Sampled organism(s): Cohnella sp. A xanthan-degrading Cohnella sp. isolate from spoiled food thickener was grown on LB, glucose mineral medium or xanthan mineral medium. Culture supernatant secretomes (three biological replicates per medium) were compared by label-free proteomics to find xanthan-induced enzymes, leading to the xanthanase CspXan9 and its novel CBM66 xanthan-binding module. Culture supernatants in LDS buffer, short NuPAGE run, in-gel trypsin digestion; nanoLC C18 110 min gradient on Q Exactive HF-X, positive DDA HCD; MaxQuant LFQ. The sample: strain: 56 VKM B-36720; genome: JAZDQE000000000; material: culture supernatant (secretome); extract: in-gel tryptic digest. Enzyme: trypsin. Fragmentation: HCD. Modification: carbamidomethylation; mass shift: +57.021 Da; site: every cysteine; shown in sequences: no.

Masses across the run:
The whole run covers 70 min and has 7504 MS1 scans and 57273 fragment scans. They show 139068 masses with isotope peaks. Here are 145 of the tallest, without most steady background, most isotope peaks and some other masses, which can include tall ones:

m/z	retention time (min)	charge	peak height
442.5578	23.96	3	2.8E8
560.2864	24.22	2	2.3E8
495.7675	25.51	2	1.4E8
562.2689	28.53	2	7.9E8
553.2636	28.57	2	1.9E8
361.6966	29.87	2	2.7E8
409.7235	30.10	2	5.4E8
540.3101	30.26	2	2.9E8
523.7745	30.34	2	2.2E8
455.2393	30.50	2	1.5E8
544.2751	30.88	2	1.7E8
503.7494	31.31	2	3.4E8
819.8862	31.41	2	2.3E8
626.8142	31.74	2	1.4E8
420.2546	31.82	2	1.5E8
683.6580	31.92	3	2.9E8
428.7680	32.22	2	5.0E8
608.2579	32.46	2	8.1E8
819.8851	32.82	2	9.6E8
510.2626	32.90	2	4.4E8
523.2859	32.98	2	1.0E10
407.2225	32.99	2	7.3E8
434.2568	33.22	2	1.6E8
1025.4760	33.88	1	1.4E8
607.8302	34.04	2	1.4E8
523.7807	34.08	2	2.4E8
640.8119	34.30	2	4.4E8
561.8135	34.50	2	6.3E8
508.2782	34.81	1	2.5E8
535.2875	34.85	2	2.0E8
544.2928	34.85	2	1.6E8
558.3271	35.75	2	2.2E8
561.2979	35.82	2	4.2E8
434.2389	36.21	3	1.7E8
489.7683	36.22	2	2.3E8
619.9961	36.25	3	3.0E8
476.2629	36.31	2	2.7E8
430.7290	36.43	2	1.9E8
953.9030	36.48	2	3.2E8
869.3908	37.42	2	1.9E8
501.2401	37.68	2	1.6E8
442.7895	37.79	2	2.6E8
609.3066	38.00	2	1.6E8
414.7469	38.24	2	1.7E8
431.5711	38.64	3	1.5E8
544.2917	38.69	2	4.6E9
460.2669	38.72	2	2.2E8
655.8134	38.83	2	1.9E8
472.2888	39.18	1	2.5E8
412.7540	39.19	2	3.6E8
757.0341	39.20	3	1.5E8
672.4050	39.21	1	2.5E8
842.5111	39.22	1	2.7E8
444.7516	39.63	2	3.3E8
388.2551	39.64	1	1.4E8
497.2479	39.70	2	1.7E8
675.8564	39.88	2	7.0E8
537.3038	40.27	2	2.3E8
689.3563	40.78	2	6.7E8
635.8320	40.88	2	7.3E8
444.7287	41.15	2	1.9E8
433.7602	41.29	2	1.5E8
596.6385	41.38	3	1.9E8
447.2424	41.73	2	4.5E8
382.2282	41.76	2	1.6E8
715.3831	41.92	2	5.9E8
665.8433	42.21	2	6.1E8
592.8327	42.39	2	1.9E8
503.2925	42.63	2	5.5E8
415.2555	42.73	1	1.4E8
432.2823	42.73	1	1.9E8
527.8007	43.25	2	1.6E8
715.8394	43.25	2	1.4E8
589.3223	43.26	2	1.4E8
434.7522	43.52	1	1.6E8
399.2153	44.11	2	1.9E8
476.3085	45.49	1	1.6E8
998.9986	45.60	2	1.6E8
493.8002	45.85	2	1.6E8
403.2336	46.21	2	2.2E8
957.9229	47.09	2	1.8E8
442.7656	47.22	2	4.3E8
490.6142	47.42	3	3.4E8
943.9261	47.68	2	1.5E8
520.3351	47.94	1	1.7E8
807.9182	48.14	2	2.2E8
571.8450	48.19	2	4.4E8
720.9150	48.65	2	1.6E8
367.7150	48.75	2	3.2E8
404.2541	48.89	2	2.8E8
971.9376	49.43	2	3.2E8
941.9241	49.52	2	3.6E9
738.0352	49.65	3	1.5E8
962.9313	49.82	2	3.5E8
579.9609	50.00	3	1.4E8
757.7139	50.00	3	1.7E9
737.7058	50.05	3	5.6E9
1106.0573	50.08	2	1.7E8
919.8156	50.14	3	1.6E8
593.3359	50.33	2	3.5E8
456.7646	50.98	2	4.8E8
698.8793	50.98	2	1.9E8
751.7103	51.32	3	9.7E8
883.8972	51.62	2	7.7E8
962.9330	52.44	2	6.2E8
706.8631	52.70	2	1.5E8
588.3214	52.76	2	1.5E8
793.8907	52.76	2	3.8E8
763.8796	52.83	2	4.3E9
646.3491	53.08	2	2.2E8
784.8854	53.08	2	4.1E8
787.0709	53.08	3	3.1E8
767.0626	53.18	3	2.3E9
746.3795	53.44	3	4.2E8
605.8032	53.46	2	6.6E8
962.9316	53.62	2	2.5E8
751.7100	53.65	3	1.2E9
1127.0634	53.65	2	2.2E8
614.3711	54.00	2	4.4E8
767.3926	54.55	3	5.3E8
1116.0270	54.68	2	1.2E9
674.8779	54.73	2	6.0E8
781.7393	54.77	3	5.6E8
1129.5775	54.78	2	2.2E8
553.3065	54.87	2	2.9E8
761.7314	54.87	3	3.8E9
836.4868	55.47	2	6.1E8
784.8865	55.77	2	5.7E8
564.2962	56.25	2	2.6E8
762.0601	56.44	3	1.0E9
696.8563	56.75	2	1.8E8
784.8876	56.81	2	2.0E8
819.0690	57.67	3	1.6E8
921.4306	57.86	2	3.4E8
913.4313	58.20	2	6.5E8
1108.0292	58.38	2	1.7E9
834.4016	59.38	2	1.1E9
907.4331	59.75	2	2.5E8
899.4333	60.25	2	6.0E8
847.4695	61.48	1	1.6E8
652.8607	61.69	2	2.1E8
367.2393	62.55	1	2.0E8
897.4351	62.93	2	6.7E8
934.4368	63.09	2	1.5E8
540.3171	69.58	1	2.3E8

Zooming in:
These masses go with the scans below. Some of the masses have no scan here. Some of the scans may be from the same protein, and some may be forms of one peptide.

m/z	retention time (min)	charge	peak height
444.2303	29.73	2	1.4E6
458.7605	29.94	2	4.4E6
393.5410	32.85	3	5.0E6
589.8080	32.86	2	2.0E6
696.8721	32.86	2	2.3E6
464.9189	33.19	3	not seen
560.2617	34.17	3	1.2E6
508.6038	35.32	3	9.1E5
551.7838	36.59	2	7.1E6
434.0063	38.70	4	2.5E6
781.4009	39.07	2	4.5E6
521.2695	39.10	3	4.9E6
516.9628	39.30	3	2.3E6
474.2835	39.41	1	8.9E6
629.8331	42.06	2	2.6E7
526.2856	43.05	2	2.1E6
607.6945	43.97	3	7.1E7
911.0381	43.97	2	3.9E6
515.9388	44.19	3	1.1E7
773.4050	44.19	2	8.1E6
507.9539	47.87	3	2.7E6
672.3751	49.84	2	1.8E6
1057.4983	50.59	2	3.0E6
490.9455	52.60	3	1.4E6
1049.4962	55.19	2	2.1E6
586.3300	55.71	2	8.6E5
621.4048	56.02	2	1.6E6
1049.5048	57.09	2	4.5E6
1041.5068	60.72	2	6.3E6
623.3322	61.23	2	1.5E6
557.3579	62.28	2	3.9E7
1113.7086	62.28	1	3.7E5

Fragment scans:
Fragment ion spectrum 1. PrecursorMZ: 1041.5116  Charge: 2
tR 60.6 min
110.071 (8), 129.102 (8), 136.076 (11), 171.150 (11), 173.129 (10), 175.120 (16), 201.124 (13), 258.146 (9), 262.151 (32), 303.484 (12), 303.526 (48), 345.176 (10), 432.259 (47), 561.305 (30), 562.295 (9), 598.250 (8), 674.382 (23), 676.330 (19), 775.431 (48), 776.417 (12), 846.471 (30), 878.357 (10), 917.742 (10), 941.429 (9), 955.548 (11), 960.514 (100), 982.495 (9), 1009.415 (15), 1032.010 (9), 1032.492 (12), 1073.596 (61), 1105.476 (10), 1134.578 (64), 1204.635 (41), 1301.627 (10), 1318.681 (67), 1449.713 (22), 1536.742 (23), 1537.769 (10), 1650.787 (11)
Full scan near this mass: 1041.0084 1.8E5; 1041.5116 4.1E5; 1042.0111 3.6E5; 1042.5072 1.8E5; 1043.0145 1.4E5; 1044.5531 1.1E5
Fragment annotation: 173.129 a2+, 175.120 y1+, 201.124 b2+, 258.146 b3+, 262.151 y2+, 345.176 b4+, 432.259 y4+, 561.305 y5+, 674.382 y6+, 775.431 y7+, 846.471 y8+, 878.357 b9+, 941.429 y18++, 960.514 y9+, 1009.415 b10+, 1032.492 precursor-H2O++, 1073.596 y10+, 1105.476 b11-NH3+, 1204.635 y11+, 1301.627 y12-NH3+, 1318.681 y12+, 1449.713 y13+, 1536.742 y14+, 1650.787 y15+
Best match: SLGSSNSMNMINATLEGLSR
Certainty: 0.90
Not ruled out: none in contention

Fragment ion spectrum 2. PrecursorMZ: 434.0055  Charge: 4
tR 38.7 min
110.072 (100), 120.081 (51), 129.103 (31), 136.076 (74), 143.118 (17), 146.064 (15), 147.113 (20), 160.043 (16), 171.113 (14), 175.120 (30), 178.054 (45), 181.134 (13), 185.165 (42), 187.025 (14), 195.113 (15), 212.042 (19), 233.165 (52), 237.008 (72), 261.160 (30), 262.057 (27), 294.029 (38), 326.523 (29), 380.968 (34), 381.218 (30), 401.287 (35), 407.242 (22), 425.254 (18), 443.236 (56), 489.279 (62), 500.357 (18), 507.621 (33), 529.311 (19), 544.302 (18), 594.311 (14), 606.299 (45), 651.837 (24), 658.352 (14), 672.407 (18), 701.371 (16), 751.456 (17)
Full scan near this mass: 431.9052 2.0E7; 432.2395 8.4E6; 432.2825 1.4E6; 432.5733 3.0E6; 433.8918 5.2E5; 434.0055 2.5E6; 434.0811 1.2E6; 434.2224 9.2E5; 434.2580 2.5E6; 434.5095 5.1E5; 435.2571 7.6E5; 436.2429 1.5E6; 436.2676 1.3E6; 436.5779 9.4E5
Fragment annotation: none made
Best match: unassigned

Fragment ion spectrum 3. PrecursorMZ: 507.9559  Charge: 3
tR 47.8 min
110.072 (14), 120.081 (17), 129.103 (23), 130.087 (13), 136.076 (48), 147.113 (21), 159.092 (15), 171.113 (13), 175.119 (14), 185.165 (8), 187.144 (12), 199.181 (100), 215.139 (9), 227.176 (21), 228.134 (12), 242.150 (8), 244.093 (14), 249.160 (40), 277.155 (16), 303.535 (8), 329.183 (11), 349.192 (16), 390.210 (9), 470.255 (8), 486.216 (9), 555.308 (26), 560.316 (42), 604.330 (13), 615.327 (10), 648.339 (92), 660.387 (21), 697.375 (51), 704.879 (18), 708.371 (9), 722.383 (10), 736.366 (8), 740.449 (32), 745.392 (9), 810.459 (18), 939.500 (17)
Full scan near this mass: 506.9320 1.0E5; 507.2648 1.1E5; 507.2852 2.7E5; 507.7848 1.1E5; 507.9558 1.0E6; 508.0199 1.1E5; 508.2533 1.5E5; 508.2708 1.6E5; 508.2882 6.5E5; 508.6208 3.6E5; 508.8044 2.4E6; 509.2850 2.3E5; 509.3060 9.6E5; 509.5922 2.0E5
Fragment annotation: 110.072 H immonium, 171.113 int(IG), 175.119 y1+, 199.181 a2+, 227.176 b2+, 242.150 int(GLA), 244.093 int(GEG), 329.183 int(GLAS), 349.192 y7++, 390.210 y4+, 470.255 y14+++, 555.308 y11++, 560.316 y6+, 648.339 y13++, 697.375 y7+, 704.879 y14++, 810.459 y8+, 939.500 y9+
Best match: IIGEGLEIHGLASGR
Certainty: 0.99
Not ruled out: none in contention

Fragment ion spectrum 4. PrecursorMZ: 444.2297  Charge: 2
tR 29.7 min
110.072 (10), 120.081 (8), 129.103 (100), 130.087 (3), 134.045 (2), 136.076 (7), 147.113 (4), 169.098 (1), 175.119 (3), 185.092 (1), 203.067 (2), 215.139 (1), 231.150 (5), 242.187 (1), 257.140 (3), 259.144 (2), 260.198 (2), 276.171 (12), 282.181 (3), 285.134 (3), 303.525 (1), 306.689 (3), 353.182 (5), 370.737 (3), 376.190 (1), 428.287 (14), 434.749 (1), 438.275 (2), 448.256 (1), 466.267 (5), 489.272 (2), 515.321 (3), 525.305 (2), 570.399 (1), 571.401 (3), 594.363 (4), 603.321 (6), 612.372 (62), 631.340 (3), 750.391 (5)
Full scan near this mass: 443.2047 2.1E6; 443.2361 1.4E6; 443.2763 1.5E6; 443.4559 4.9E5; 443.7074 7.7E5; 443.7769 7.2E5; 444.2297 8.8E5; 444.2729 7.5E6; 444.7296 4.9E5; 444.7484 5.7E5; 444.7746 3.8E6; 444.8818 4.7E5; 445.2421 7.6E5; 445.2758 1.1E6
Fragment annotation: 110.072 H immonium, 120.081 F immonium, 175.119 y1+, 257.140 a2+, 285.134 b2+, 376.190 y4+, 489.272 y5+, 603.321 y6+, 750.391 y7+
Best match: HFNLSGGR
Certainty: 0.90
Not ruled out: none in contention

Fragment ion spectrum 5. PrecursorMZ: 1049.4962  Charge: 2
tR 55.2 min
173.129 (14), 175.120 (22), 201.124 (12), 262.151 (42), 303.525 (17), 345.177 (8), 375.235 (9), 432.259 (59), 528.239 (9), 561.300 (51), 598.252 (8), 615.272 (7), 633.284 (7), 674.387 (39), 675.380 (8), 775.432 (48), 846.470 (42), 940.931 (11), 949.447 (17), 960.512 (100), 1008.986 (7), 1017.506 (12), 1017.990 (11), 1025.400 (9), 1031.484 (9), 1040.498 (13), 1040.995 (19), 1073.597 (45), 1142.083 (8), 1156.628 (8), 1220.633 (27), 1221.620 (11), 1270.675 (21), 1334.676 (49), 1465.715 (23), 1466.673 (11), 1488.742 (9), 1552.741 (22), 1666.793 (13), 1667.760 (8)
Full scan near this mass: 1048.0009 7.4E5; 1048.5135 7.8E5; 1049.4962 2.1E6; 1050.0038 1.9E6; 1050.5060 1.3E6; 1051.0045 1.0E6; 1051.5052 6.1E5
Against scan 1, this peptide measures about 15.97 Da heavier. The peaks in common include scan 1's y2+, y4+, y5+, y6+, y7+, y8+, y9+ and y10+. Moved by the same mass: scan 1's b10+ to 1025.400, y12+ to 1334.676, y13+ to 1465.715, y14+ to 1552.741.
Fragment annotation: 173.129 a2+, 175.120 y1+, 201.124 b2+, 262.151 y2+, 345.177 b4+, 375.235 y3+, 432.259 y4+, 528.239 b6-H2O+, 561.300 y5+, 615.272 b7-H2O+, 633.284 b7+, 674.387 y6+, 775.432 y7+, 846.470 y8+, 940.931 y18-NH3++, 949.447 y18++, 960.512 y9+, 1017.506 precursor-CH4SO++, 1025.400 b10+, 1040.498 precursor-H2O++, 1040.995 precursor-NH3++, 1073.597 y10+, 1156.628 y11-CH4SO+, 1220.633 y11+, 1270.675 y12-CH4SO+, 1334.676 y12+, 1465.715 y13+, 1488.742 y14-CH4SO+, 1552.741 y14+, 1666.793 y15+
Best match: SLGSSNSMNM[+15.9949]INATLEGLSR
Certainty: 0.90
Not ruled out: none in contention

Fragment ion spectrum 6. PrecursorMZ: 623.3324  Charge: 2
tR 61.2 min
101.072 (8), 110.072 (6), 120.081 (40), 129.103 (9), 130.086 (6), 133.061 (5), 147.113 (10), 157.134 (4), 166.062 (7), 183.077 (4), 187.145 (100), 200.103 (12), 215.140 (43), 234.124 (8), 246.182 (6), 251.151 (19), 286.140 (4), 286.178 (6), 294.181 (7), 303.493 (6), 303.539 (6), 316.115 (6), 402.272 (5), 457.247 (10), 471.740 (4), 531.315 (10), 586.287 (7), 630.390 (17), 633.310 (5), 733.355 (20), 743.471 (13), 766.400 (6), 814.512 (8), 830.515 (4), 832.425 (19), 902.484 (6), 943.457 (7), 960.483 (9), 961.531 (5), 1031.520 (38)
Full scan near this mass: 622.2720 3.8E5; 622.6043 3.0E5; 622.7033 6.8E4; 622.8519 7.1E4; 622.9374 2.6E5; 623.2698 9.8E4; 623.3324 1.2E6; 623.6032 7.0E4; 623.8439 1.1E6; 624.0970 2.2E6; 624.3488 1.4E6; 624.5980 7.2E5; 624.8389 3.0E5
Fragment annotation: 101.072 Q immonium, 120.081 F immonium, 129.103 y1-H2O+, 130.086 y1-NH3+, 147.113 y1+, 187.145 a2+, 200.103 int(AQ), 215.140 b2+, 286.178 b3+, 294.181 y2+, 457.247 y3+, 471.740 y7-H2O++, 586.287 y4+, 733.355 y5+, 832.425 y6+, 943.457 y7-NH3+, 960.483 y7+, 1031.520 y8+
Best match: TLAQVFEYFK
Certainty: 0.99
Not ruled out: none in contention

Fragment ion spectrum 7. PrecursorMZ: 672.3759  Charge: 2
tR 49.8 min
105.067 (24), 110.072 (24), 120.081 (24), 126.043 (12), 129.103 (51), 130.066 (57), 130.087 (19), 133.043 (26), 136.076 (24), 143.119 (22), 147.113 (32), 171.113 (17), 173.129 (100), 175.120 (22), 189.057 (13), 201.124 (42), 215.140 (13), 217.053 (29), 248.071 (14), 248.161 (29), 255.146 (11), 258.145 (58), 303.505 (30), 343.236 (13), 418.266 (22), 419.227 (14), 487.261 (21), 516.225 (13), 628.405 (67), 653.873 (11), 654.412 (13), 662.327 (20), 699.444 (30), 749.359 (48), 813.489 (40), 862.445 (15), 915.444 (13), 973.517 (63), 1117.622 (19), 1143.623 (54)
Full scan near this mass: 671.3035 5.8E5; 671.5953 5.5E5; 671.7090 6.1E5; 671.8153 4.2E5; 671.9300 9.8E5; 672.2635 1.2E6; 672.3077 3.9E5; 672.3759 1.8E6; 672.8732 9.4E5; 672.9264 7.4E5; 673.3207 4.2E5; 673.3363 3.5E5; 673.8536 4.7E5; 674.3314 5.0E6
Fragment annotation: 129.103 y1-H2O+, 130.087 y1-NH3+, 133.043 C(cam) immonium, 143.119 int(IG-CO), 147.113 y1+, 171.113 int(IG), 173.129 a2+, 201.124 b2+, 215.140 int(LT), 248.161 y2+, 258.145 b3+, 343.236 y3-H2O+, 418.266 y4+, 487.261 y9++, 628.405 y6+, 699.444 y7+, 813.489 y8+, 973.517 y9+, 1143.623 y11+
Best match: SIGLCNAPIGLTK
Certainty: 0.99
Not ruled out: none in contention

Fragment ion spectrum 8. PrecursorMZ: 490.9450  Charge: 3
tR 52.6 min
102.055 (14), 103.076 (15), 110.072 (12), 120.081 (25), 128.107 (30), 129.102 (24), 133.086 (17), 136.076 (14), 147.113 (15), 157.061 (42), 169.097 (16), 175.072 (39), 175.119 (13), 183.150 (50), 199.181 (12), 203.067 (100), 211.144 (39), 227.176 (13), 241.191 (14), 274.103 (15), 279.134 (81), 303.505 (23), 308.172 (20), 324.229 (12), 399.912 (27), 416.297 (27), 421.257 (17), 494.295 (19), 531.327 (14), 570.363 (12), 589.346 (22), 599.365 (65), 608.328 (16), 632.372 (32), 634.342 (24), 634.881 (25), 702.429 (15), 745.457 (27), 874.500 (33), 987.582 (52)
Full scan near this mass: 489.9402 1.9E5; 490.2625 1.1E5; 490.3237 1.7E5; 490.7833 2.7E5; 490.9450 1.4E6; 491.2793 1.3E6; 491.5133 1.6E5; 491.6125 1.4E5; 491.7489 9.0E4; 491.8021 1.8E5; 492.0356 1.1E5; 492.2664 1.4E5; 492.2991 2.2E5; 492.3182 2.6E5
Fragment annotation: 102.055 E immonium, 129.102 y1-H2O+, 147.113 y1+, 169.097 int(AP), 175.072 a2+, 183.150 int(PI-CO), 199.181 int(IL-CO), 203.067 b2+, 211.144 int(PI), 227.176 int(IL), 274.103 b3+, 324.229 int(PIL), 399.912 y10+++, 416.297 y3+, 494.295 y8++, 531.327 y4+, 599.365 y10++, 632.372 y5+, 634.881 y11++, 745.457 y6+, 874.500 y7+, 987.582 y8+
Best match: SN[+0.9840]APILELTDLRK
Certainty: 0.98
Not ruled out: none in contention

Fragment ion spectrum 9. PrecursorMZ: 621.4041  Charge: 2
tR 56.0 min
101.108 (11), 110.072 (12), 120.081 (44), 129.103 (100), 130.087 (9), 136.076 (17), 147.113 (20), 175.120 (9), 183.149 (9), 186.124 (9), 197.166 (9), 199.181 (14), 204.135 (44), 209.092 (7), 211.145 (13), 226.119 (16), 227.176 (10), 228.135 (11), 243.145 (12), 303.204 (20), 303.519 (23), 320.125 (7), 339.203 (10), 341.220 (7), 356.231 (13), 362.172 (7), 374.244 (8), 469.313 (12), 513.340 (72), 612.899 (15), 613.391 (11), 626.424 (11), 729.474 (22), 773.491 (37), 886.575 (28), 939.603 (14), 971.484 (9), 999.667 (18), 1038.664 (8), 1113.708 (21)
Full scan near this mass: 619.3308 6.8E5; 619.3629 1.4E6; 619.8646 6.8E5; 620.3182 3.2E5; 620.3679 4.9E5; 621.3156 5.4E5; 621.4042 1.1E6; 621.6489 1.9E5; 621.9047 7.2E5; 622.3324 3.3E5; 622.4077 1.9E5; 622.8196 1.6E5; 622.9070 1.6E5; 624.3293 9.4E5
Fragment annotation: 101.108 a1+, 120.081 F immonium, 129.103 y1-H2O+, 130.087 y1-NH3+, 147.113 y1+, 183.149 int(IP-CO), 186.124 y2-H2O+, 199.181 int(LI-CO), 204.135 y2+, 211.145 int(IP), 226.119 b2-NH3+, 227.176 int(LI), 228.135 int(NL), 243.145 b2+, 303.204 y3+, 339.203 b3-NH3+, 341.220 int(NLI), 356.231 b3+, 374.244 int(LIF), 469.313 b4+, 513.340 y5+, 612.899 precursor-NH3++, 626.424 y6+, 729.474 b6+, 773.491 y7+, 886.575 y8+, 939.603 b8+, 999.667 y9+, 1038.664 b9+, 1113.708 y10+
Best match: KNLIFIPLVGK
Certainty: 0.99
Not ruled out: none in contention

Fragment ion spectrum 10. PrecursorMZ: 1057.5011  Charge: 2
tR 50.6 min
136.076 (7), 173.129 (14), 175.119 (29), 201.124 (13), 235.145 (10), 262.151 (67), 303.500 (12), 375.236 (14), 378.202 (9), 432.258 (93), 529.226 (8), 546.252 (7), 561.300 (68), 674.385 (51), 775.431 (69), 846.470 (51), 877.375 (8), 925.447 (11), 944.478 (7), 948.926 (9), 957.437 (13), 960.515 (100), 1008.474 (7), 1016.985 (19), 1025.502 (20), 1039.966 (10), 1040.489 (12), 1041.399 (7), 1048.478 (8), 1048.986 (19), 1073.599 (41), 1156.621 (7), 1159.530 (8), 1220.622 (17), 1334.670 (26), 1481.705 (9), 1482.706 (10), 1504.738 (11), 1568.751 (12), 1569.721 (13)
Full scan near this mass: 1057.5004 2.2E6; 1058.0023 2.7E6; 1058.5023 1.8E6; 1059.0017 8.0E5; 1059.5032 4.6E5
Relative to scan 5, the neutral mass is about 16.01 Da heavier. Recurring here: scan 5's y5+, y6+, y7+, y8+, y9+, y10+, y11+ and y12+. Moved by the same mass, divided by the ion's charge: that scan's b10+ to 1041.399, y13+ to 1481.705, y14+ to 1568.751, y18++ to 957.437.
Fragment annotation: 173.129 a2+, 175.119 y1+, 201.124 b2+, 262.151 y2+, 375.236 y3+, 432.258 y4+, 529.226 b6-NH3+, 546.252 b6+, 561.300 y5+, 674.385 y6+, 775.431 y7+, 846.470 y8+, 925.447 y18-CH4SO++, 948.926 y18-NH3++, 957.437 y18++, 960.515 y9+, 1025.502 precursor-CH4SO++, 1041.399 b10+, 1048.986 precursor-NH3++, 1073.599 y10+, 1220.622 y11+, 1334.670 y12+, 1481.705 y13+, 1482.706 y13+ M+1, 1504.738 y14-CH4SO+, 1568.751 y14+
Best match: SLGSSNSM[+15.9949]NM[+15.9949]INATLEGLSR
Certainty: 0.99
Not ruled out: none in contention

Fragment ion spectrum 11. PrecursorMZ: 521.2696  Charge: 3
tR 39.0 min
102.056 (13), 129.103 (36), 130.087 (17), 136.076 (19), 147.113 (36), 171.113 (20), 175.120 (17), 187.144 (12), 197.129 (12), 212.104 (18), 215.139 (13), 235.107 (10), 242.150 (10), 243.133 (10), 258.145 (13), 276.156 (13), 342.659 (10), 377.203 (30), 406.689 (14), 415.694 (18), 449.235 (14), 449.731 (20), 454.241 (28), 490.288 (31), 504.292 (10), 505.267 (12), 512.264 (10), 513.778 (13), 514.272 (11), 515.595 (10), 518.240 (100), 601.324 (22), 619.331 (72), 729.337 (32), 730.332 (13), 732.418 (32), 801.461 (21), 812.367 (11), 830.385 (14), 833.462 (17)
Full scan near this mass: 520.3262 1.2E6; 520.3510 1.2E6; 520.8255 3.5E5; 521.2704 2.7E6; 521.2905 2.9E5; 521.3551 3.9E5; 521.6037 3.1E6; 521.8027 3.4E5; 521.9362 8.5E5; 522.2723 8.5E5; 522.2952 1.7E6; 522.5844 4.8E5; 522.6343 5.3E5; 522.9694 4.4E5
Fragment annotation: 102.056 E immonium, 129.103 y1-H2O+, 130.087 y1-NH3+, 147.113 y1+, 187.144 int(TL-CO), 197.129 int(TL-H2O), 212.104 int(PN), 215.139 int(TL), 243.133 int(LE), 258.145 y2-H2O+, 276.156 y2+, 377.203 y3+, 406.689 b7-H2O++, 415.694 b7++, 454.241 b4-CH4SO+, 490.288 y4+, 513.778 y9-H2O++, 514.272 y9-NH3++, 515.595 precursor-NH3+++, 518.240 b4+, 601.324 y5-H2O+, 619.331 y5+, 729.337 b6+, 732.418 y6+, 812.367 b7-H2O+, 830.385 b7+, 833.462 y7+
Best match: M[+15.9949]RVDPNTLELTEK
Certainty: 0.99
Not ruled out: none in contention

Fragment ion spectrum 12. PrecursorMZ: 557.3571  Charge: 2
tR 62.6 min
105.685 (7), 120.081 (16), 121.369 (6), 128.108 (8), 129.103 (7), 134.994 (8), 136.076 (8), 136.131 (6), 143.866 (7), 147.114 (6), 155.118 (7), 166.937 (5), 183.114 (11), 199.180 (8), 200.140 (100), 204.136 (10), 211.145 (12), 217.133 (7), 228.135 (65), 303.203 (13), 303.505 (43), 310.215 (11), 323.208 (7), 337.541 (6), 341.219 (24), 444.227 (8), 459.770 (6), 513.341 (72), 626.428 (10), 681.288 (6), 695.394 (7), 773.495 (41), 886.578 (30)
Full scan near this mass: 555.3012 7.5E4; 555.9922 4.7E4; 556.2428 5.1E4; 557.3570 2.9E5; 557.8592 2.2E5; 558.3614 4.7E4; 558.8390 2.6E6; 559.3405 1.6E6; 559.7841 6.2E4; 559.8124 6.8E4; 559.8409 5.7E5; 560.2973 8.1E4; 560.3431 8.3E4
Compared with scan 9, the neutral mass is about 128.09 Da lighter. The peaks in common include that scan's y1+, y2+, y3+, y5+, y6+, y7+ and y8+. Moved by the same mass: scan 9's b3+ to 228.135 (b2+ here), b4+ to 341.219 (b3+ here).
Fragment annotation: 120.081 F immonium, 129.103 y1-H2O+, 147.114 y1+, 200.140 a2+, 204.136 y2+, 211.145 int(IP), 228.135 b2+, 303.203 y3+, 310.215 int(PLV), 323.208 b3-H2O+, 341.219 b3+, 513.341 y5+, 626.428 y6+, 773.495 y7+, 886.578 y8+
Best match: NLIFIPLVGK
Certainty: 0.99
Not ruled out: none in contention

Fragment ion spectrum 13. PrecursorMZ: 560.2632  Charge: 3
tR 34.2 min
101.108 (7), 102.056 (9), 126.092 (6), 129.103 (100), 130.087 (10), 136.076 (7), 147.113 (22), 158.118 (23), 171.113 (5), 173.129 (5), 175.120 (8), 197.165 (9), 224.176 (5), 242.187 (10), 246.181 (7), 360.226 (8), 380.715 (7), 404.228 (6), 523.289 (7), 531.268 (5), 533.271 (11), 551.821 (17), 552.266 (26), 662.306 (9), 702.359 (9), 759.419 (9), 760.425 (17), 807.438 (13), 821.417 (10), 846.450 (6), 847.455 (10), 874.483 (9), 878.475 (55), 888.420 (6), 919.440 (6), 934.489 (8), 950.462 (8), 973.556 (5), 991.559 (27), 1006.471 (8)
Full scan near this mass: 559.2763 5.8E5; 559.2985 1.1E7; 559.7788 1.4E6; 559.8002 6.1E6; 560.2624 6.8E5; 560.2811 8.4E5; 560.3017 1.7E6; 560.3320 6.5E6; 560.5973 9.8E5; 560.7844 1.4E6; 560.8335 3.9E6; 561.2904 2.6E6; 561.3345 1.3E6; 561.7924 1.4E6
Fragment annotation: 102.056 E immonium, 175.120 y1+, 404.228 y3+, 533.271 y4+, 662.306 y5+, 702.359 b6+, 888.420 b8+
Best match: VRFPSDADEEEQTR
Certainty: 0.90
Not ruled out: none in contention

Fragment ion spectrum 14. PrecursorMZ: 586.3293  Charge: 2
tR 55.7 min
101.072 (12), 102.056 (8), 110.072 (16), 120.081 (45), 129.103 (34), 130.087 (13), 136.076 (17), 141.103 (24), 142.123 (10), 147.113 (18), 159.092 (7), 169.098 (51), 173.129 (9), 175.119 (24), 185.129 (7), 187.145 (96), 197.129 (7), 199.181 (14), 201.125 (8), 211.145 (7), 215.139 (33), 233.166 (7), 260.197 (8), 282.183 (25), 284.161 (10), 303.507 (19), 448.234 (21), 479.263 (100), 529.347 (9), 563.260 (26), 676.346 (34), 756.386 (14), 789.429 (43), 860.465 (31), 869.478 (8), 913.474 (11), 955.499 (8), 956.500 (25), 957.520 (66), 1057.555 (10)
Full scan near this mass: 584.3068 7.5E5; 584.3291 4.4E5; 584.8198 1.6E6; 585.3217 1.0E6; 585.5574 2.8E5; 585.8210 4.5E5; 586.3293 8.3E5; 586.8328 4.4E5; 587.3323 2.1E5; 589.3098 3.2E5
Fragment annotation: 141.103 int(PA-CO), 169.098 int(PA), 175.119 y1+, 185.129 int(AL), 187.145 a2+, 197.129 b2-H2O+, 211.145 int(IP), 215.139 b2+, 282.183 int(IPA), 448.234 y3+, 479.263 y8++, 563.260 y4+, 676.346 y5+, 789.429 y6+, 860.465 y7+, 957.520 y8+
Best match: TIPALLDICR
Certainty: 0.99
Not ruled out: none in contention

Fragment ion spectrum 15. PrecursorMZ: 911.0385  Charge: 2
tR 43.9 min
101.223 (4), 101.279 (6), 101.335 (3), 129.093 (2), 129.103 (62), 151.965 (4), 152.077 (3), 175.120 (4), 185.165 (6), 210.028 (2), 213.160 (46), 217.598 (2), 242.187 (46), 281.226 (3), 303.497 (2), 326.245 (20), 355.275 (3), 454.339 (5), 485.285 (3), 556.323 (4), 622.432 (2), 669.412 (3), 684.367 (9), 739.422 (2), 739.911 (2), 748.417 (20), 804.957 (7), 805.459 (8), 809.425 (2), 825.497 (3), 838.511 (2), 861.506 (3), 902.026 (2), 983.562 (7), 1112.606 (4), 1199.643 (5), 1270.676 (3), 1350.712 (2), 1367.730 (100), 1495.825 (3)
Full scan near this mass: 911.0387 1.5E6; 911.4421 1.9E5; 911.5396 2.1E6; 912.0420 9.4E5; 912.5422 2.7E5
Fragment annotation: 175.120 y1+, 185.165 a2+, 213.160 b2+, 242.187 int(LK), 326.245 b3+, 454.339 b4+, 485.285 y5+, 556.323 y6+, 622.432 b6+, 669.412 y7+, 684.367 y15++, 739.422 y16-H2O++, 739.911 y16-NH3++, 748.417 y16++, 804.957 y17++, 805.459 y17++ M+1, 825.497 y9+, 838.511 b8+, 861.506 y18++, 902.026 precursor-H2O++, 983.562 y11+, 1112.606 y12+, 1199.643 y13+, 1270.676 y14+, 1350.712 y15-NH3+, 1367.730 y15+, 1495.825 y16+
Best match: VLLKPASEGTGVIAGGPVR
Certainty: 0.99
Not ruled out: none in contention

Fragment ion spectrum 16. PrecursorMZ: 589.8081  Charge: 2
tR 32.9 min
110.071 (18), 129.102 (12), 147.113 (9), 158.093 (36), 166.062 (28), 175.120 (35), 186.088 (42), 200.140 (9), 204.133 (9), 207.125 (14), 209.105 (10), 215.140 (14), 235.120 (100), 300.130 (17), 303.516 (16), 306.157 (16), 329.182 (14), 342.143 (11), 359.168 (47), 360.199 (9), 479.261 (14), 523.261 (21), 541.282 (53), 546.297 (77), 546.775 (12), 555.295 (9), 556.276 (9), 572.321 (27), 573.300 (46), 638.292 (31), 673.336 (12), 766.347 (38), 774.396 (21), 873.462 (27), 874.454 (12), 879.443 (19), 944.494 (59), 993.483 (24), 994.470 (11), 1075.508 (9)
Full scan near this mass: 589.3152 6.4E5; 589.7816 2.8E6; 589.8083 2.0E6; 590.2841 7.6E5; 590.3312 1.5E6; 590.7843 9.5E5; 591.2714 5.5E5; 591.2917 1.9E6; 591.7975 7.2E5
Fragment annotation: 110.071 H immonium, 129.102 y1-H2O+, 147.113 y1+, 186.088 int(GAG), 204.133 y2+, 207.125 a2+, 235.120 b2+, 306.157 b3+, 329.182 int(AVTG), 479.261 y5+, 541.282 y11++, 673.336 y7+, 774.396 y8+, 873.462 y9+, 944.494 y10+
Best match: PHAVTGHFGAGK
Certainty: 0.99
Not ruled out: none in contention

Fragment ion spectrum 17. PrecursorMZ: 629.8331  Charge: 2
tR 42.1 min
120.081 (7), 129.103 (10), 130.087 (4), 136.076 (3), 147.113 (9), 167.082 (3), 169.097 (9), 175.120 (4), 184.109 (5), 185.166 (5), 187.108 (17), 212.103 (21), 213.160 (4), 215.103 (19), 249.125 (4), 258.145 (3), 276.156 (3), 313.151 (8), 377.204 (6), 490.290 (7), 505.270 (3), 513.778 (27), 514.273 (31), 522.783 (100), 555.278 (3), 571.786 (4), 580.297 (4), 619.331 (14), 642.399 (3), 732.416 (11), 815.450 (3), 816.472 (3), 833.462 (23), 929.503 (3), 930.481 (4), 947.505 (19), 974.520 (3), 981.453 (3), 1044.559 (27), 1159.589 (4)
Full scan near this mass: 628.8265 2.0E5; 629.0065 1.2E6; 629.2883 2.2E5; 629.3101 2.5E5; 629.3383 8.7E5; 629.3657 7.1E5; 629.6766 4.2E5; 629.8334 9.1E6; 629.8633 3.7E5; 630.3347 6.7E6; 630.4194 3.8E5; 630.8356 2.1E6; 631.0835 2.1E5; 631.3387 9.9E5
Against scan 11, this peptide measures about 303.14 Da lighter. Shared peaks include that scan's y1+, y2+, y3+, y4+, y5+, y6+ and y7+. Shifted by that mass: scan 11's b4+ to 215.103 (b2+ here).
Fragment annotation: 129.103 y1-H2O+, 130.087 y1-NH3+, 147.113 y1+, 184.109 int(PN-CO), 187.108 a2+, 212.103 int(PN), 215.103 b2+, 258.145 y2-H2O+, 276.156 y2+, 313.151 int(PNT), 377.204 y3+, 490.290 y4+, 513.778 y9-H2O++, 514.273 y9-NH3++, 522.783 y9++, 555.278 int(PNTLE), 571.786 y10-NH3++, 580.297 y10++, 619.331 y5+, 732.416 y6+, 815.450 y7-H2O+, 833.462 y7+, 929.503 y8-H2O+, 930.481 y8-NH3+, 947.505 y8+, 1044.559 y9+, 1159.589 y10+
Best match: VDPNTLELTEK
Certainty: 0.99
Not ruled out: none in contention

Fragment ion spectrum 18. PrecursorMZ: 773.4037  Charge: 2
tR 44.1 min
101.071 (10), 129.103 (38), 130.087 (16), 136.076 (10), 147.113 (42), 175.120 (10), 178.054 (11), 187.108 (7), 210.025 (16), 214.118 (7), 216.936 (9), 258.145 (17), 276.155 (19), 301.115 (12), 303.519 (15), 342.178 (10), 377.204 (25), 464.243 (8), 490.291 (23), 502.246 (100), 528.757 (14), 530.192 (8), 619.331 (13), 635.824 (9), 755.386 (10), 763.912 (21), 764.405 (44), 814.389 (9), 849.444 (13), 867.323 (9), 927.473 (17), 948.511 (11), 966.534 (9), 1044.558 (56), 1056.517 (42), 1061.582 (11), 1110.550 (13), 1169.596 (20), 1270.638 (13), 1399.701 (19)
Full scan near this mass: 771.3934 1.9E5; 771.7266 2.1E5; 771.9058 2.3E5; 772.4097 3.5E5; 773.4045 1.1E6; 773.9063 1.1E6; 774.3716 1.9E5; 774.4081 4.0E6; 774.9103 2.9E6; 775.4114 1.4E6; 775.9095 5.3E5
Compared with scan 11, the neutral mass is about 15.99 Da lighter. Shared peaks include that scan's y1+, y2+, y3+, y4+ and y5+. Shifted by that mass: that scan's b4+ to 502.246, b7+ to 814.389.
Fragment annotation: 129.103 y1-H2O+, 130.087 y1-NH3+, 147.113 y1+, 258.145 y2-H2O+, 276.155 y2+, 377.204 y3+, 464.243 b8++, 490.291 y4+, 502.246 b4+, 528.757 b9++, 619.331 y5+, 635.824 b11++, 764.405 precursor-H2O++, 814.389 b7+, 927.473 b8+, 1044.558 y9+, 1056.517 b9+, 1169.596 b10+, 1270.638 b11+, 1399.701 b12+
Best match: MRVDPNTLELTEK
Certainty: 0.99
Not ruled out: none in contention

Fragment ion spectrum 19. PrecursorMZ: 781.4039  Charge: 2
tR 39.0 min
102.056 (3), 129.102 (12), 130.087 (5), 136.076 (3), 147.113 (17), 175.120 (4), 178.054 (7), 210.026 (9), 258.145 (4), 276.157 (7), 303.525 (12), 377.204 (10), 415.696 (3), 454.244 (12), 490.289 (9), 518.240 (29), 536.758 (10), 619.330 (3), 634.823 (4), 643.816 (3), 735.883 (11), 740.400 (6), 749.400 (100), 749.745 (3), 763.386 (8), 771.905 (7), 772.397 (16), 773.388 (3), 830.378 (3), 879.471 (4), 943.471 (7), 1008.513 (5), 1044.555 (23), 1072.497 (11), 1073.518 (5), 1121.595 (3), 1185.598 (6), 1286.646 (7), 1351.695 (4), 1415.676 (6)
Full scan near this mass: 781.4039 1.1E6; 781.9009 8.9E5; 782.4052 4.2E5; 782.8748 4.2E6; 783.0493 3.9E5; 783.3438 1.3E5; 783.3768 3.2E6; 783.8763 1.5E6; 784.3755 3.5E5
The same neutral mass as scan 11, at another charge and at about the same time. Shared peaks include scan 11's b4+, b7+, b7++, y1+, y2+, y3+, y4+ and y5+.
Fragment annotation: 102.056 E immonium, 129.102 y1-H2O+, 130.087 y1-NH3+, 147.113 y1+, 258.145 y2-H2O+, 276.157 y2+, 377.204 y3+, 415.696 b7++, 454.244 b4-CH4SO+, 490.289 y4+, 518.240 b4+, 536.758 b9++, 619.330 y5+, 634.823 b11-H2O++, 643.816 b11++, 749.400 precursor-CH4SO++, 772.397 precursor-H2O++, 830.378 b7+, 879.471 b8-CH4SO+, 943.471 b8+, 1008.513 b9-CH4SO+, 1044.555 y9+, 1072.497 b9+, 1121.595 b10-CH4SO+, 1185.598 b10+, 1286.646 b11+, 1351.695 b12-CH4SO+, 1415.676 b12+
Best match: M[+15.9949]RVDPNTLELTEK
Certainty: 0.99
Not ruled out: none in contention

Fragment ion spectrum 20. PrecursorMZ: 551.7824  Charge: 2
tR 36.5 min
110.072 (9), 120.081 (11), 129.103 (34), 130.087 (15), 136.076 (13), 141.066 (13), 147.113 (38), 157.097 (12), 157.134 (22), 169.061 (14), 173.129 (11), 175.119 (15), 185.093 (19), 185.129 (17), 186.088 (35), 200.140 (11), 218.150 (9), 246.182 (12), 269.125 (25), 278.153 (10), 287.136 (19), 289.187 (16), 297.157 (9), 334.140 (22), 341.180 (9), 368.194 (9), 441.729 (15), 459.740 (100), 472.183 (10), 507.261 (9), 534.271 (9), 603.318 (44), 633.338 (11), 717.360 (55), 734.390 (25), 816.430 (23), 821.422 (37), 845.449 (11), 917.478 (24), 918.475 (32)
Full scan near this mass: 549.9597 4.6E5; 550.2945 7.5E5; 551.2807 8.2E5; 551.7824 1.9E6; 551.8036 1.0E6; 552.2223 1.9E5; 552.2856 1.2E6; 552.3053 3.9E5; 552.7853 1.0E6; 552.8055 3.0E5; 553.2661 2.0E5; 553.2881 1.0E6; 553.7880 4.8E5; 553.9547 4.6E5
Fragment annotation: 129.103 y1-H2O+, 130.087 y1-NH3+, 147.113 y1+, 246.182 y2+, 368.194 b3-H2O+, 717.360 y6+, 845.449 y7+
Best match: [+42.0106]-QSKQDMPVK
Certainty: 0.85
Not ruled out: none in contention

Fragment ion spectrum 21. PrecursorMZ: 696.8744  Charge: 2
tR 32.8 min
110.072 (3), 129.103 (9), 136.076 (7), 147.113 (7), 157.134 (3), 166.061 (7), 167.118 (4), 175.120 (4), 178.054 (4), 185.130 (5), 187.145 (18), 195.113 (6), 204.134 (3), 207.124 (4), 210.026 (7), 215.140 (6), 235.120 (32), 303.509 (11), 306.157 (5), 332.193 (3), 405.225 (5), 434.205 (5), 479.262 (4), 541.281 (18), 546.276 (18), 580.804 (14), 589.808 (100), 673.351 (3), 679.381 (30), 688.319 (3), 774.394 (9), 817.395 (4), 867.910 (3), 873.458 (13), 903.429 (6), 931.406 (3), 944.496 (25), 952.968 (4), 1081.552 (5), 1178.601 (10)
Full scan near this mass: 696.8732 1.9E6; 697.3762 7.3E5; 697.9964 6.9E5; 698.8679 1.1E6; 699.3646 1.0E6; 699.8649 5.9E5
Compared with scan 16, the neutral mass is about 214.13 Da heavier. The two peak together, so the shorter may have broken off the longer in the ion source. Recurring here: that scan's y1+, y2+, y5+, y8+, y9+, y10+ and y11++.
Fragment annotation: 110.072 H immonium, 129.103 y1-H2O+, 147.113 y1+, 187.145 a2+, 204.134 y2+, 207.124 int(PH-CO), 215.140 b2+, 235.120 int(PH), 306.157 int(PHA), 332.193 y4+, 405.225 int(PHAV), 479.262 y5+, 541.281 y11++, 580.804 y12-H2O++, 589.808 y12++, 774.394 y8+, 873.458 y9+, 944.496 y10+, 1081.552 y11+, 1178.601 y12+
Best match: TIPHAVTGHFGAGK
Certainty: 0.99
Not ruled out: none in contention

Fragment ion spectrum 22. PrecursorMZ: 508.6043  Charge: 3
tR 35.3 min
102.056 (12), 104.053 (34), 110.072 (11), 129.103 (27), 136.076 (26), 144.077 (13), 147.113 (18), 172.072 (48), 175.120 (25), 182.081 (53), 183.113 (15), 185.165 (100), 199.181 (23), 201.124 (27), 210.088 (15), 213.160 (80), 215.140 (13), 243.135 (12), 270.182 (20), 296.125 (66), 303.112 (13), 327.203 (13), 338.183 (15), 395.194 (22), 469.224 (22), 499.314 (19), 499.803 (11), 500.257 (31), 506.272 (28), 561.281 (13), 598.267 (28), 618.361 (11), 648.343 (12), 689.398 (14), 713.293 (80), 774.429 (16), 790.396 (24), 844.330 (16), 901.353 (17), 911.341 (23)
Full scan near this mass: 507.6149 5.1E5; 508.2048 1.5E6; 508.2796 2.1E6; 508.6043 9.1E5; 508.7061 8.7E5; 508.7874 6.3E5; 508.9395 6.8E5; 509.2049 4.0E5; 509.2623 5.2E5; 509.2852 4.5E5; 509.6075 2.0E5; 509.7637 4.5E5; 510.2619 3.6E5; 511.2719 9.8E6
Fragment annotation: 102.056 a1+, 110.072 H immonium, 175.120 y1+, 201.124 a2+, 506.272 y11++, 618.361 y6+, 648.343 y14++, 689.398 y7+
Best match: EVGNIGAGHAATALSR
Certainty: 0.90
Not ruled out: none in contention

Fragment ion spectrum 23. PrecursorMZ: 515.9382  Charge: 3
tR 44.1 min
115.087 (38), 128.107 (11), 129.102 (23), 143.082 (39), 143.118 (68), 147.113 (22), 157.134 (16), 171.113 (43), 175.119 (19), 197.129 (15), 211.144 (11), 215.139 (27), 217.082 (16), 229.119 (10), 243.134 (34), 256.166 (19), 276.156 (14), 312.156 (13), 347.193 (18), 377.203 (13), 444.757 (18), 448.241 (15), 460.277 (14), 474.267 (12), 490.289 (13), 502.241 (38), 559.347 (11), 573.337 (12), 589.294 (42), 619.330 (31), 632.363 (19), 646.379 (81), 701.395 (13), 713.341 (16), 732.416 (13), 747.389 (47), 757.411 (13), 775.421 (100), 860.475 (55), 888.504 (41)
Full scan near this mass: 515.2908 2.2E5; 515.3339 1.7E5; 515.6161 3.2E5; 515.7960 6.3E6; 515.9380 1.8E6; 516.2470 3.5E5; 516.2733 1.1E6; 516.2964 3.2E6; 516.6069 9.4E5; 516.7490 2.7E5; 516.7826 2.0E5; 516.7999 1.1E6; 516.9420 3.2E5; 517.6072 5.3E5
Same neutral mass as scan 18, at another charge and at about the same time. Recurring here: that scan's b4+, y1+, y2+, y3+, y4+ and y5+.
Fragment annotation: 129.102 y1-H2O+, 147.113 y1+, 276.156 y2+, 377.203 y3+, 490.289 y4+, 502.241 b4+, 619.330 y5+, 713.341 b6+, 732.416 y6+
Best match: MRVDPNTLELTEK
Certainty: 0.90
Not ruled out: none in contention

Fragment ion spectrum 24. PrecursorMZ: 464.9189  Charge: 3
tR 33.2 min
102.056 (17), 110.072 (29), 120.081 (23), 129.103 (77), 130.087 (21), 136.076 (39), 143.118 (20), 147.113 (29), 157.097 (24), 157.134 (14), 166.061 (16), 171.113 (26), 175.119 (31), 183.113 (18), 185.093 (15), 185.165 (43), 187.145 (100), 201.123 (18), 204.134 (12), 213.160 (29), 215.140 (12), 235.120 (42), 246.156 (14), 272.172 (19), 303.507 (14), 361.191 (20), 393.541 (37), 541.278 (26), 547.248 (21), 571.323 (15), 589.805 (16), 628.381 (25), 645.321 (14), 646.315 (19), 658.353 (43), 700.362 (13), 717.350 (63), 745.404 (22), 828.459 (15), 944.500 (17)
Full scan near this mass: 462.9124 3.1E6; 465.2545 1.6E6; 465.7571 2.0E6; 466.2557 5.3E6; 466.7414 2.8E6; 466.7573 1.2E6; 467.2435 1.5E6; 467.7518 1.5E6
Same neutral mass as scan 21, in a different charge state and at about the same time. Recurring here: scan 21's b2+, y1+, y2+, y10+, y11++ and y12++.
Fragment annotation: 110.072 H immonium, 120.081 F immonium, 129.103 y1-H2O+, 130.087 y1-NH3+, 147.113 y1+, 187.145 a2+, 204.134 y2+, 215.140 b2+, 361.191 y11+++, 393.541 y12+++, 541.278 y11++, 589.805 y12++, 944.500 y10+
Best match: TIPHAVTGHFGAGK
Certainty: 0.90
Not ruled out: none in contention

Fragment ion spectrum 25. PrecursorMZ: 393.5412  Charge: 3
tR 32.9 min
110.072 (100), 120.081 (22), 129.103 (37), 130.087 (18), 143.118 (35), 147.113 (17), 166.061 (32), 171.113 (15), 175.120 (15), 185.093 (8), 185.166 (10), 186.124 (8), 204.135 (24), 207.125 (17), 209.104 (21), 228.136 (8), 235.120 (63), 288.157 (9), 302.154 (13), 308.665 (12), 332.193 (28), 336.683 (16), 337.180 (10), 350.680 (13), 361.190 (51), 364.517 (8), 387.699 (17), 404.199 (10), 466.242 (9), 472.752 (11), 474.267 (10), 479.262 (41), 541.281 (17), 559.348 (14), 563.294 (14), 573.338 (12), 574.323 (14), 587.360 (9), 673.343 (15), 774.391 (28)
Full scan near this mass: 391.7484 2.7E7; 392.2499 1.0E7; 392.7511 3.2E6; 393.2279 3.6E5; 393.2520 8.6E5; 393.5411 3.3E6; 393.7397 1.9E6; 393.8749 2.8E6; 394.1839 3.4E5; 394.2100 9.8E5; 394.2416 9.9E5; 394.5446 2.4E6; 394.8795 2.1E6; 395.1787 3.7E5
Same neutral mass as scan 16, in a different charge state and at about the same time. Shared peaks include that scan's b2+, y1+, y2+, y5+, y7+, y8+ and y11++.
Fragment annotation: 110.072 H immonium, 120.081 F immonium, 129.103 y1-H2O+, 130.087 y1-NH3+, 143.118 int(AV-CO), 147.113 y1+, 171.113 int(AV), 186.124 y2-H2O+, 204.135 y2+, 207.125 a2+, 209.104 int(HA), 235.120 b2+, 308.665 y6++, 332.193 y4+, 350.680 b7++, 361.190 y11+++, 387.699 y8++, 472.752 y10++, 479.262 y5+, 541.281 y11++, 563.294 b6+, 673.343 y7+, 774.391 y8+
Best match: PHAVTGHFGAGK
Certainty: 0.99
Not ruled out: none in contention

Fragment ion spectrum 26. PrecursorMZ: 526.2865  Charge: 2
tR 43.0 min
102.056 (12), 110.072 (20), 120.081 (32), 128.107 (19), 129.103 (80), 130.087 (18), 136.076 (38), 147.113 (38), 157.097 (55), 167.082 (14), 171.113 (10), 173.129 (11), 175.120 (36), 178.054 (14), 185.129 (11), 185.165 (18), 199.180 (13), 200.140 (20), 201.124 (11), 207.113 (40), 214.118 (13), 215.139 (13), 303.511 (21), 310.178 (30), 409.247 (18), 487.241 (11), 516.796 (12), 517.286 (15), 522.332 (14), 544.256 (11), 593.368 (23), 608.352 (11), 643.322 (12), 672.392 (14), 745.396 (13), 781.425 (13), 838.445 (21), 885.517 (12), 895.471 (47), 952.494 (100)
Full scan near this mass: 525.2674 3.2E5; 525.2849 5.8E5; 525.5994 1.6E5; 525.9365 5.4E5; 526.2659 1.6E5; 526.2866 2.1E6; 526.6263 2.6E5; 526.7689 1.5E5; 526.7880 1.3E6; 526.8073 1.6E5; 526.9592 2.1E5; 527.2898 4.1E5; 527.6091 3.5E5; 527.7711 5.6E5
Fragment annotation: 129.103 a2+, 130.087 y1-NH3+, 136.076 Y immonium, 147.113 y1+, 157.097 b2+, 185.129 int(AL), 214.118 b3+, 310.178 y2+, 409.247 y3+, 517.286 precursor-H2O++, 522.332 y4+, 593.368 y5+, 643.322 b8+, 781.425 y7+, 838.445 y8+, 895.471 y9+, 952.494 y10+
Best match: VGGGGMALVYK
Certainty: 0.99
Not ruled out: none in contention

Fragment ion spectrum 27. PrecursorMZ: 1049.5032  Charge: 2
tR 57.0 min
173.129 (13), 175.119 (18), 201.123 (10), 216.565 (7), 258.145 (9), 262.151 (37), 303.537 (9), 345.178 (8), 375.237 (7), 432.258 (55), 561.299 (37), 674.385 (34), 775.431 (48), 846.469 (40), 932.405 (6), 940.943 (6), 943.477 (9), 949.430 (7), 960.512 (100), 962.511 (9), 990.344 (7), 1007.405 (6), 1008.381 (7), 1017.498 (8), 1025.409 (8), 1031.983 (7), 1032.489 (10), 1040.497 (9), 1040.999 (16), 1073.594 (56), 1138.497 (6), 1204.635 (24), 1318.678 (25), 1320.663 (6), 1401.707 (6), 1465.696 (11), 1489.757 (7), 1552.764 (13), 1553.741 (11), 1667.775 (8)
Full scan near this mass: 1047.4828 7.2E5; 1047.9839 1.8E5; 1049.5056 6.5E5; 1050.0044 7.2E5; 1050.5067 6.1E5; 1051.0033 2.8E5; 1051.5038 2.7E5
Same precursor as scan 5, but 2 min later. A modification may sit on another residue here, which would move the fragments between the two sites. Recurring here: scan 5's y4+, y5+, y6+, y7+, y8+, y9+, y10+ and y14+.
Fragment annotation: 173.129 a2+, 175.119 y1+, 201.123 b2+, 258.145 b3+, 262.151 y2+, 345.178 b4+, 375.237 y3+, 432.258 y4+, 561.299 y5+, 674.385 y6+, 775.431 y7+, 846.469 y8+, 943.477 y9-NH3+, 960.512 y9+, 1007.405 b10-H2O+, 1008.381 b10-NH3+, 1017.498 precursor-CH4SO++, 1025.409 b10+, 1040.497 precursor-H2O++, 1040.999 precursor-NH3++, 1073.594 y10+, 1138.497 b11+, 1204.635 y11+, 1318.678 y12+, 1552.764 y14+
Best match: SLGSSNSM[+15.9949]NMINATLEGLSR
Certainty: 0.99
Not ruled out: none in contention

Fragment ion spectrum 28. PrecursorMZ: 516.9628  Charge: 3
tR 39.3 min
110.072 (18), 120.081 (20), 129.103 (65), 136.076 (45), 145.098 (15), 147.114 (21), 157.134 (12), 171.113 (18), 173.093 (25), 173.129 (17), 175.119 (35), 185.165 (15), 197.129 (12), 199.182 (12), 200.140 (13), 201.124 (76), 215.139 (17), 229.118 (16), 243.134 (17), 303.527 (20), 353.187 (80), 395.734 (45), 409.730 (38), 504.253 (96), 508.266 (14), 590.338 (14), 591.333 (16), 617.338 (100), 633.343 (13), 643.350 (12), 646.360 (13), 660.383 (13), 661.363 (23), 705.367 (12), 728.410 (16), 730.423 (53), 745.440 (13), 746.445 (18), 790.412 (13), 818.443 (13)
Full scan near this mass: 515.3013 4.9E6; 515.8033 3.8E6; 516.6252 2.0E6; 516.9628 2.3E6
Fragment annotation: 110.072 H immonium, 171.113 int(IG), 175.119 y1+, 201.124 a2+, 229.118 b2+, 353.187 b6++, 409.730 b7++, 504.253 y5+, 617.338 y6+, 660.383 y12++, 705.367 b6+, 730.423 y7+
Best match: DIKPHNILIGTNGR isolated at M+1
Certainty: 0.99
Not ruled out: none in contention

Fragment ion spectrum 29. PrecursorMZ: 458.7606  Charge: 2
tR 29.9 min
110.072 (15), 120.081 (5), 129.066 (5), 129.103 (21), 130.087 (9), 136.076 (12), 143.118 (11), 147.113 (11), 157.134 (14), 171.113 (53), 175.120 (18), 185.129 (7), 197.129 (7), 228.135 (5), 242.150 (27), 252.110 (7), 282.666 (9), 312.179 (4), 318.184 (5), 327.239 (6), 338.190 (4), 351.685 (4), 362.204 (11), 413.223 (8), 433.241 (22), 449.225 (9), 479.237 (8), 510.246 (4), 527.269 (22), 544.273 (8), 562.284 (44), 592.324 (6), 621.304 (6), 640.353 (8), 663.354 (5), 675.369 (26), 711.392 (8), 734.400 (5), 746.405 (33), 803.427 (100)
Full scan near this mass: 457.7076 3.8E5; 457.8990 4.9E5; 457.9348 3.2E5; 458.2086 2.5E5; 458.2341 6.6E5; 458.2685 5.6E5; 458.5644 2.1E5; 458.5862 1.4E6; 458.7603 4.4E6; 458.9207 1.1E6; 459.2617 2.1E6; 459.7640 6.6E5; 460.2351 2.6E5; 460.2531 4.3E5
Fragment annotation: 129.066 int(GA), 129.103 y1-H2O+, 130.087 y1-NH3+, 143.118 a2+, 147.113 y1+, 157.134 int(AI-CO), 171.113 b2+, 185.129 int(AI), 242.150 b3+, 338.190 y7++, 362.204 y4+, 433.241 y5+, 544.273 y6-H2O+, 562.284 y6+, 675.369 y7+, 746.405 y8+, 803.427 y9+
Best match: IGAIEAGGTK
Certainty: 0.99
Not ruled out: none in contention
Likely also present: INHNIAALNTHR [z=3] - 175.120 y1+, 228.135 b2+, 312.179 y2+, 413.223 y3+, 479.237 b4+, 527.269 y4+, 592.324 b5+, 640.353 y5+, 663.354 b6+, 711.392 y6+, 734.400 b7+

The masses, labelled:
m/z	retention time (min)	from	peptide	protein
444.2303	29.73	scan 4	HFNLSGGR	ATP-binding cassette domain-containing protein (A0ABT6TLM4)
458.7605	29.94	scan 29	IGAIEAGGTK	fructokinase (A0ABT6TAR9)
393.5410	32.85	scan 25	PHAVTGHFGAGK	rpsE
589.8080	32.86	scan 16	PHAVTGHFGAGK	rpsE
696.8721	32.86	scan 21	TIPHAVTGHFGAGK	rpsE
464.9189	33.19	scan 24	TIPHAVTGHFGAGK	rpsE
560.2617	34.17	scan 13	VRFPSDADEEEQTR	pknB
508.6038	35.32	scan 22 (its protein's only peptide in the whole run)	EVGNIGAGHAATALSR	Chemotaxis protein CheC (A0ABT6TH79) (rests on one peptide)
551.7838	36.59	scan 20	[+42.0106]-QSKQDMPVK	pknB
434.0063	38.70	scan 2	unlabelled	-
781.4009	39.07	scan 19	M[+15.9949]RVDPNTLELTEK	rpsE
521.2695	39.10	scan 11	M[+15.9949]RVDPNTLELTEK	rpsE
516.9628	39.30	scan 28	DIKPHNILIGTNGR isolated at M+1	pknB
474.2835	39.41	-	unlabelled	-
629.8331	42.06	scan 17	VDPNTLELTEK	rpsE
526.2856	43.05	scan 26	VGGGGMALVYK	pknB
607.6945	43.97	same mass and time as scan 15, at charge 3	VLLKPASEGTGVIAGGPVR	rpsE
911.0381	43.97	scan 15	VLLKPASEGTGVIAGGPVR	rpsE
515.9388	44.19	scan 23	MRVDPNTLELTEK	rpsE
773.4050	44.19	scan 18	MRVDPNTLELTEK	rpsE
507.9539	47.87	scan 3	IIGEGLEIHGLASGR	ATP-binding cassette domain-containing protein (A0ABT6TLM4)
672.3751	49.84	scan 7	SIGLCNAPIGLTK	6-phospho-beta-glucosidase (A0ABT6TTD1)
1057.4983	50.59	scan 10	SLGSSNSM[+15.9949]NM[+15.9949]INATLEGLSR	rpsE
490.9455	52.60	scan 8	SN[+0.9840]APILELTDLRK	ATP-binding cassette domain-containing protein (A0ABT6TLM4)
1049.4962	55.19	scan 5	SLGSSNSMNM[+15.9949]INATLEGLSR	rpsE
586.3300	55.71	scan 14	TIPALLDICR	6-phospho-beta-glucosidase (A0ABT6TTD1)
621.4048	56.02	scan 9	KNLIFIPLVGK	rpsE
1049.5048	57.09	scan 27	SLGSSNSM[+15.9949]NMINATLEGLSR	rpsE
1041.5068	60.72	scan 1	SLGSSNSMNMINATLEGLSR	rpsE
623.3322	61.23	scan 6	TLAQVFEYFK	fructokinase (A0ABT6TAR9)
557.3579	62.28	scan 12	NLIFIPLVGK	rpsE
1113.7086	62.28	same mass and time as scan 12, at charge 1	NLIFIPLVGK	rpsE

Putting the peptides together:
- Scans 1, 5, 9, 10, 11, 12, 15, 16, 17, 18, 19, 21, 23, 24, 25 and 27: 8 peptides of Small ribosomal subunit protein uS5 (rpsE, A0ABT6TC60, Cohnella hashimotonis). These scans cover residues 1-13, 68-111 and 126-145 of its 165 residues.
- Scans 3, 4 and 8: 3 peptides of ATP-binding cassette domain-containing protein (KB449_21915, A0ABT6TLM4, Cohnella hashimotonis). These scans cover residues 2-22 and 110-124 of its 318 residues.
- Scans 6 and 29: 2 peptides of fructokinase (KB449_03160, A0ABT6TAR9, Cohnella hashimotonis). These scans cover residues 3-12 and 38-47 of its 291 residues.
- Scans 7 and 14: 2 peptides of 6-phospho-beta-glucosidase (KB449_34555, A0ABT6TTD1, Cohnella hashimotonis). These scans cover residues 125-134 and 167-179 of its 432 residues.
- Scans 13, 20, 26 and 28: 4 peptides of non-specific serine/threonine protein kinase (pknB, A0ABT6THX7, Cohnella hashimotonis). These scans cover residues 18-28, 135-148, 282-295 and 418-426 of its 737 residues.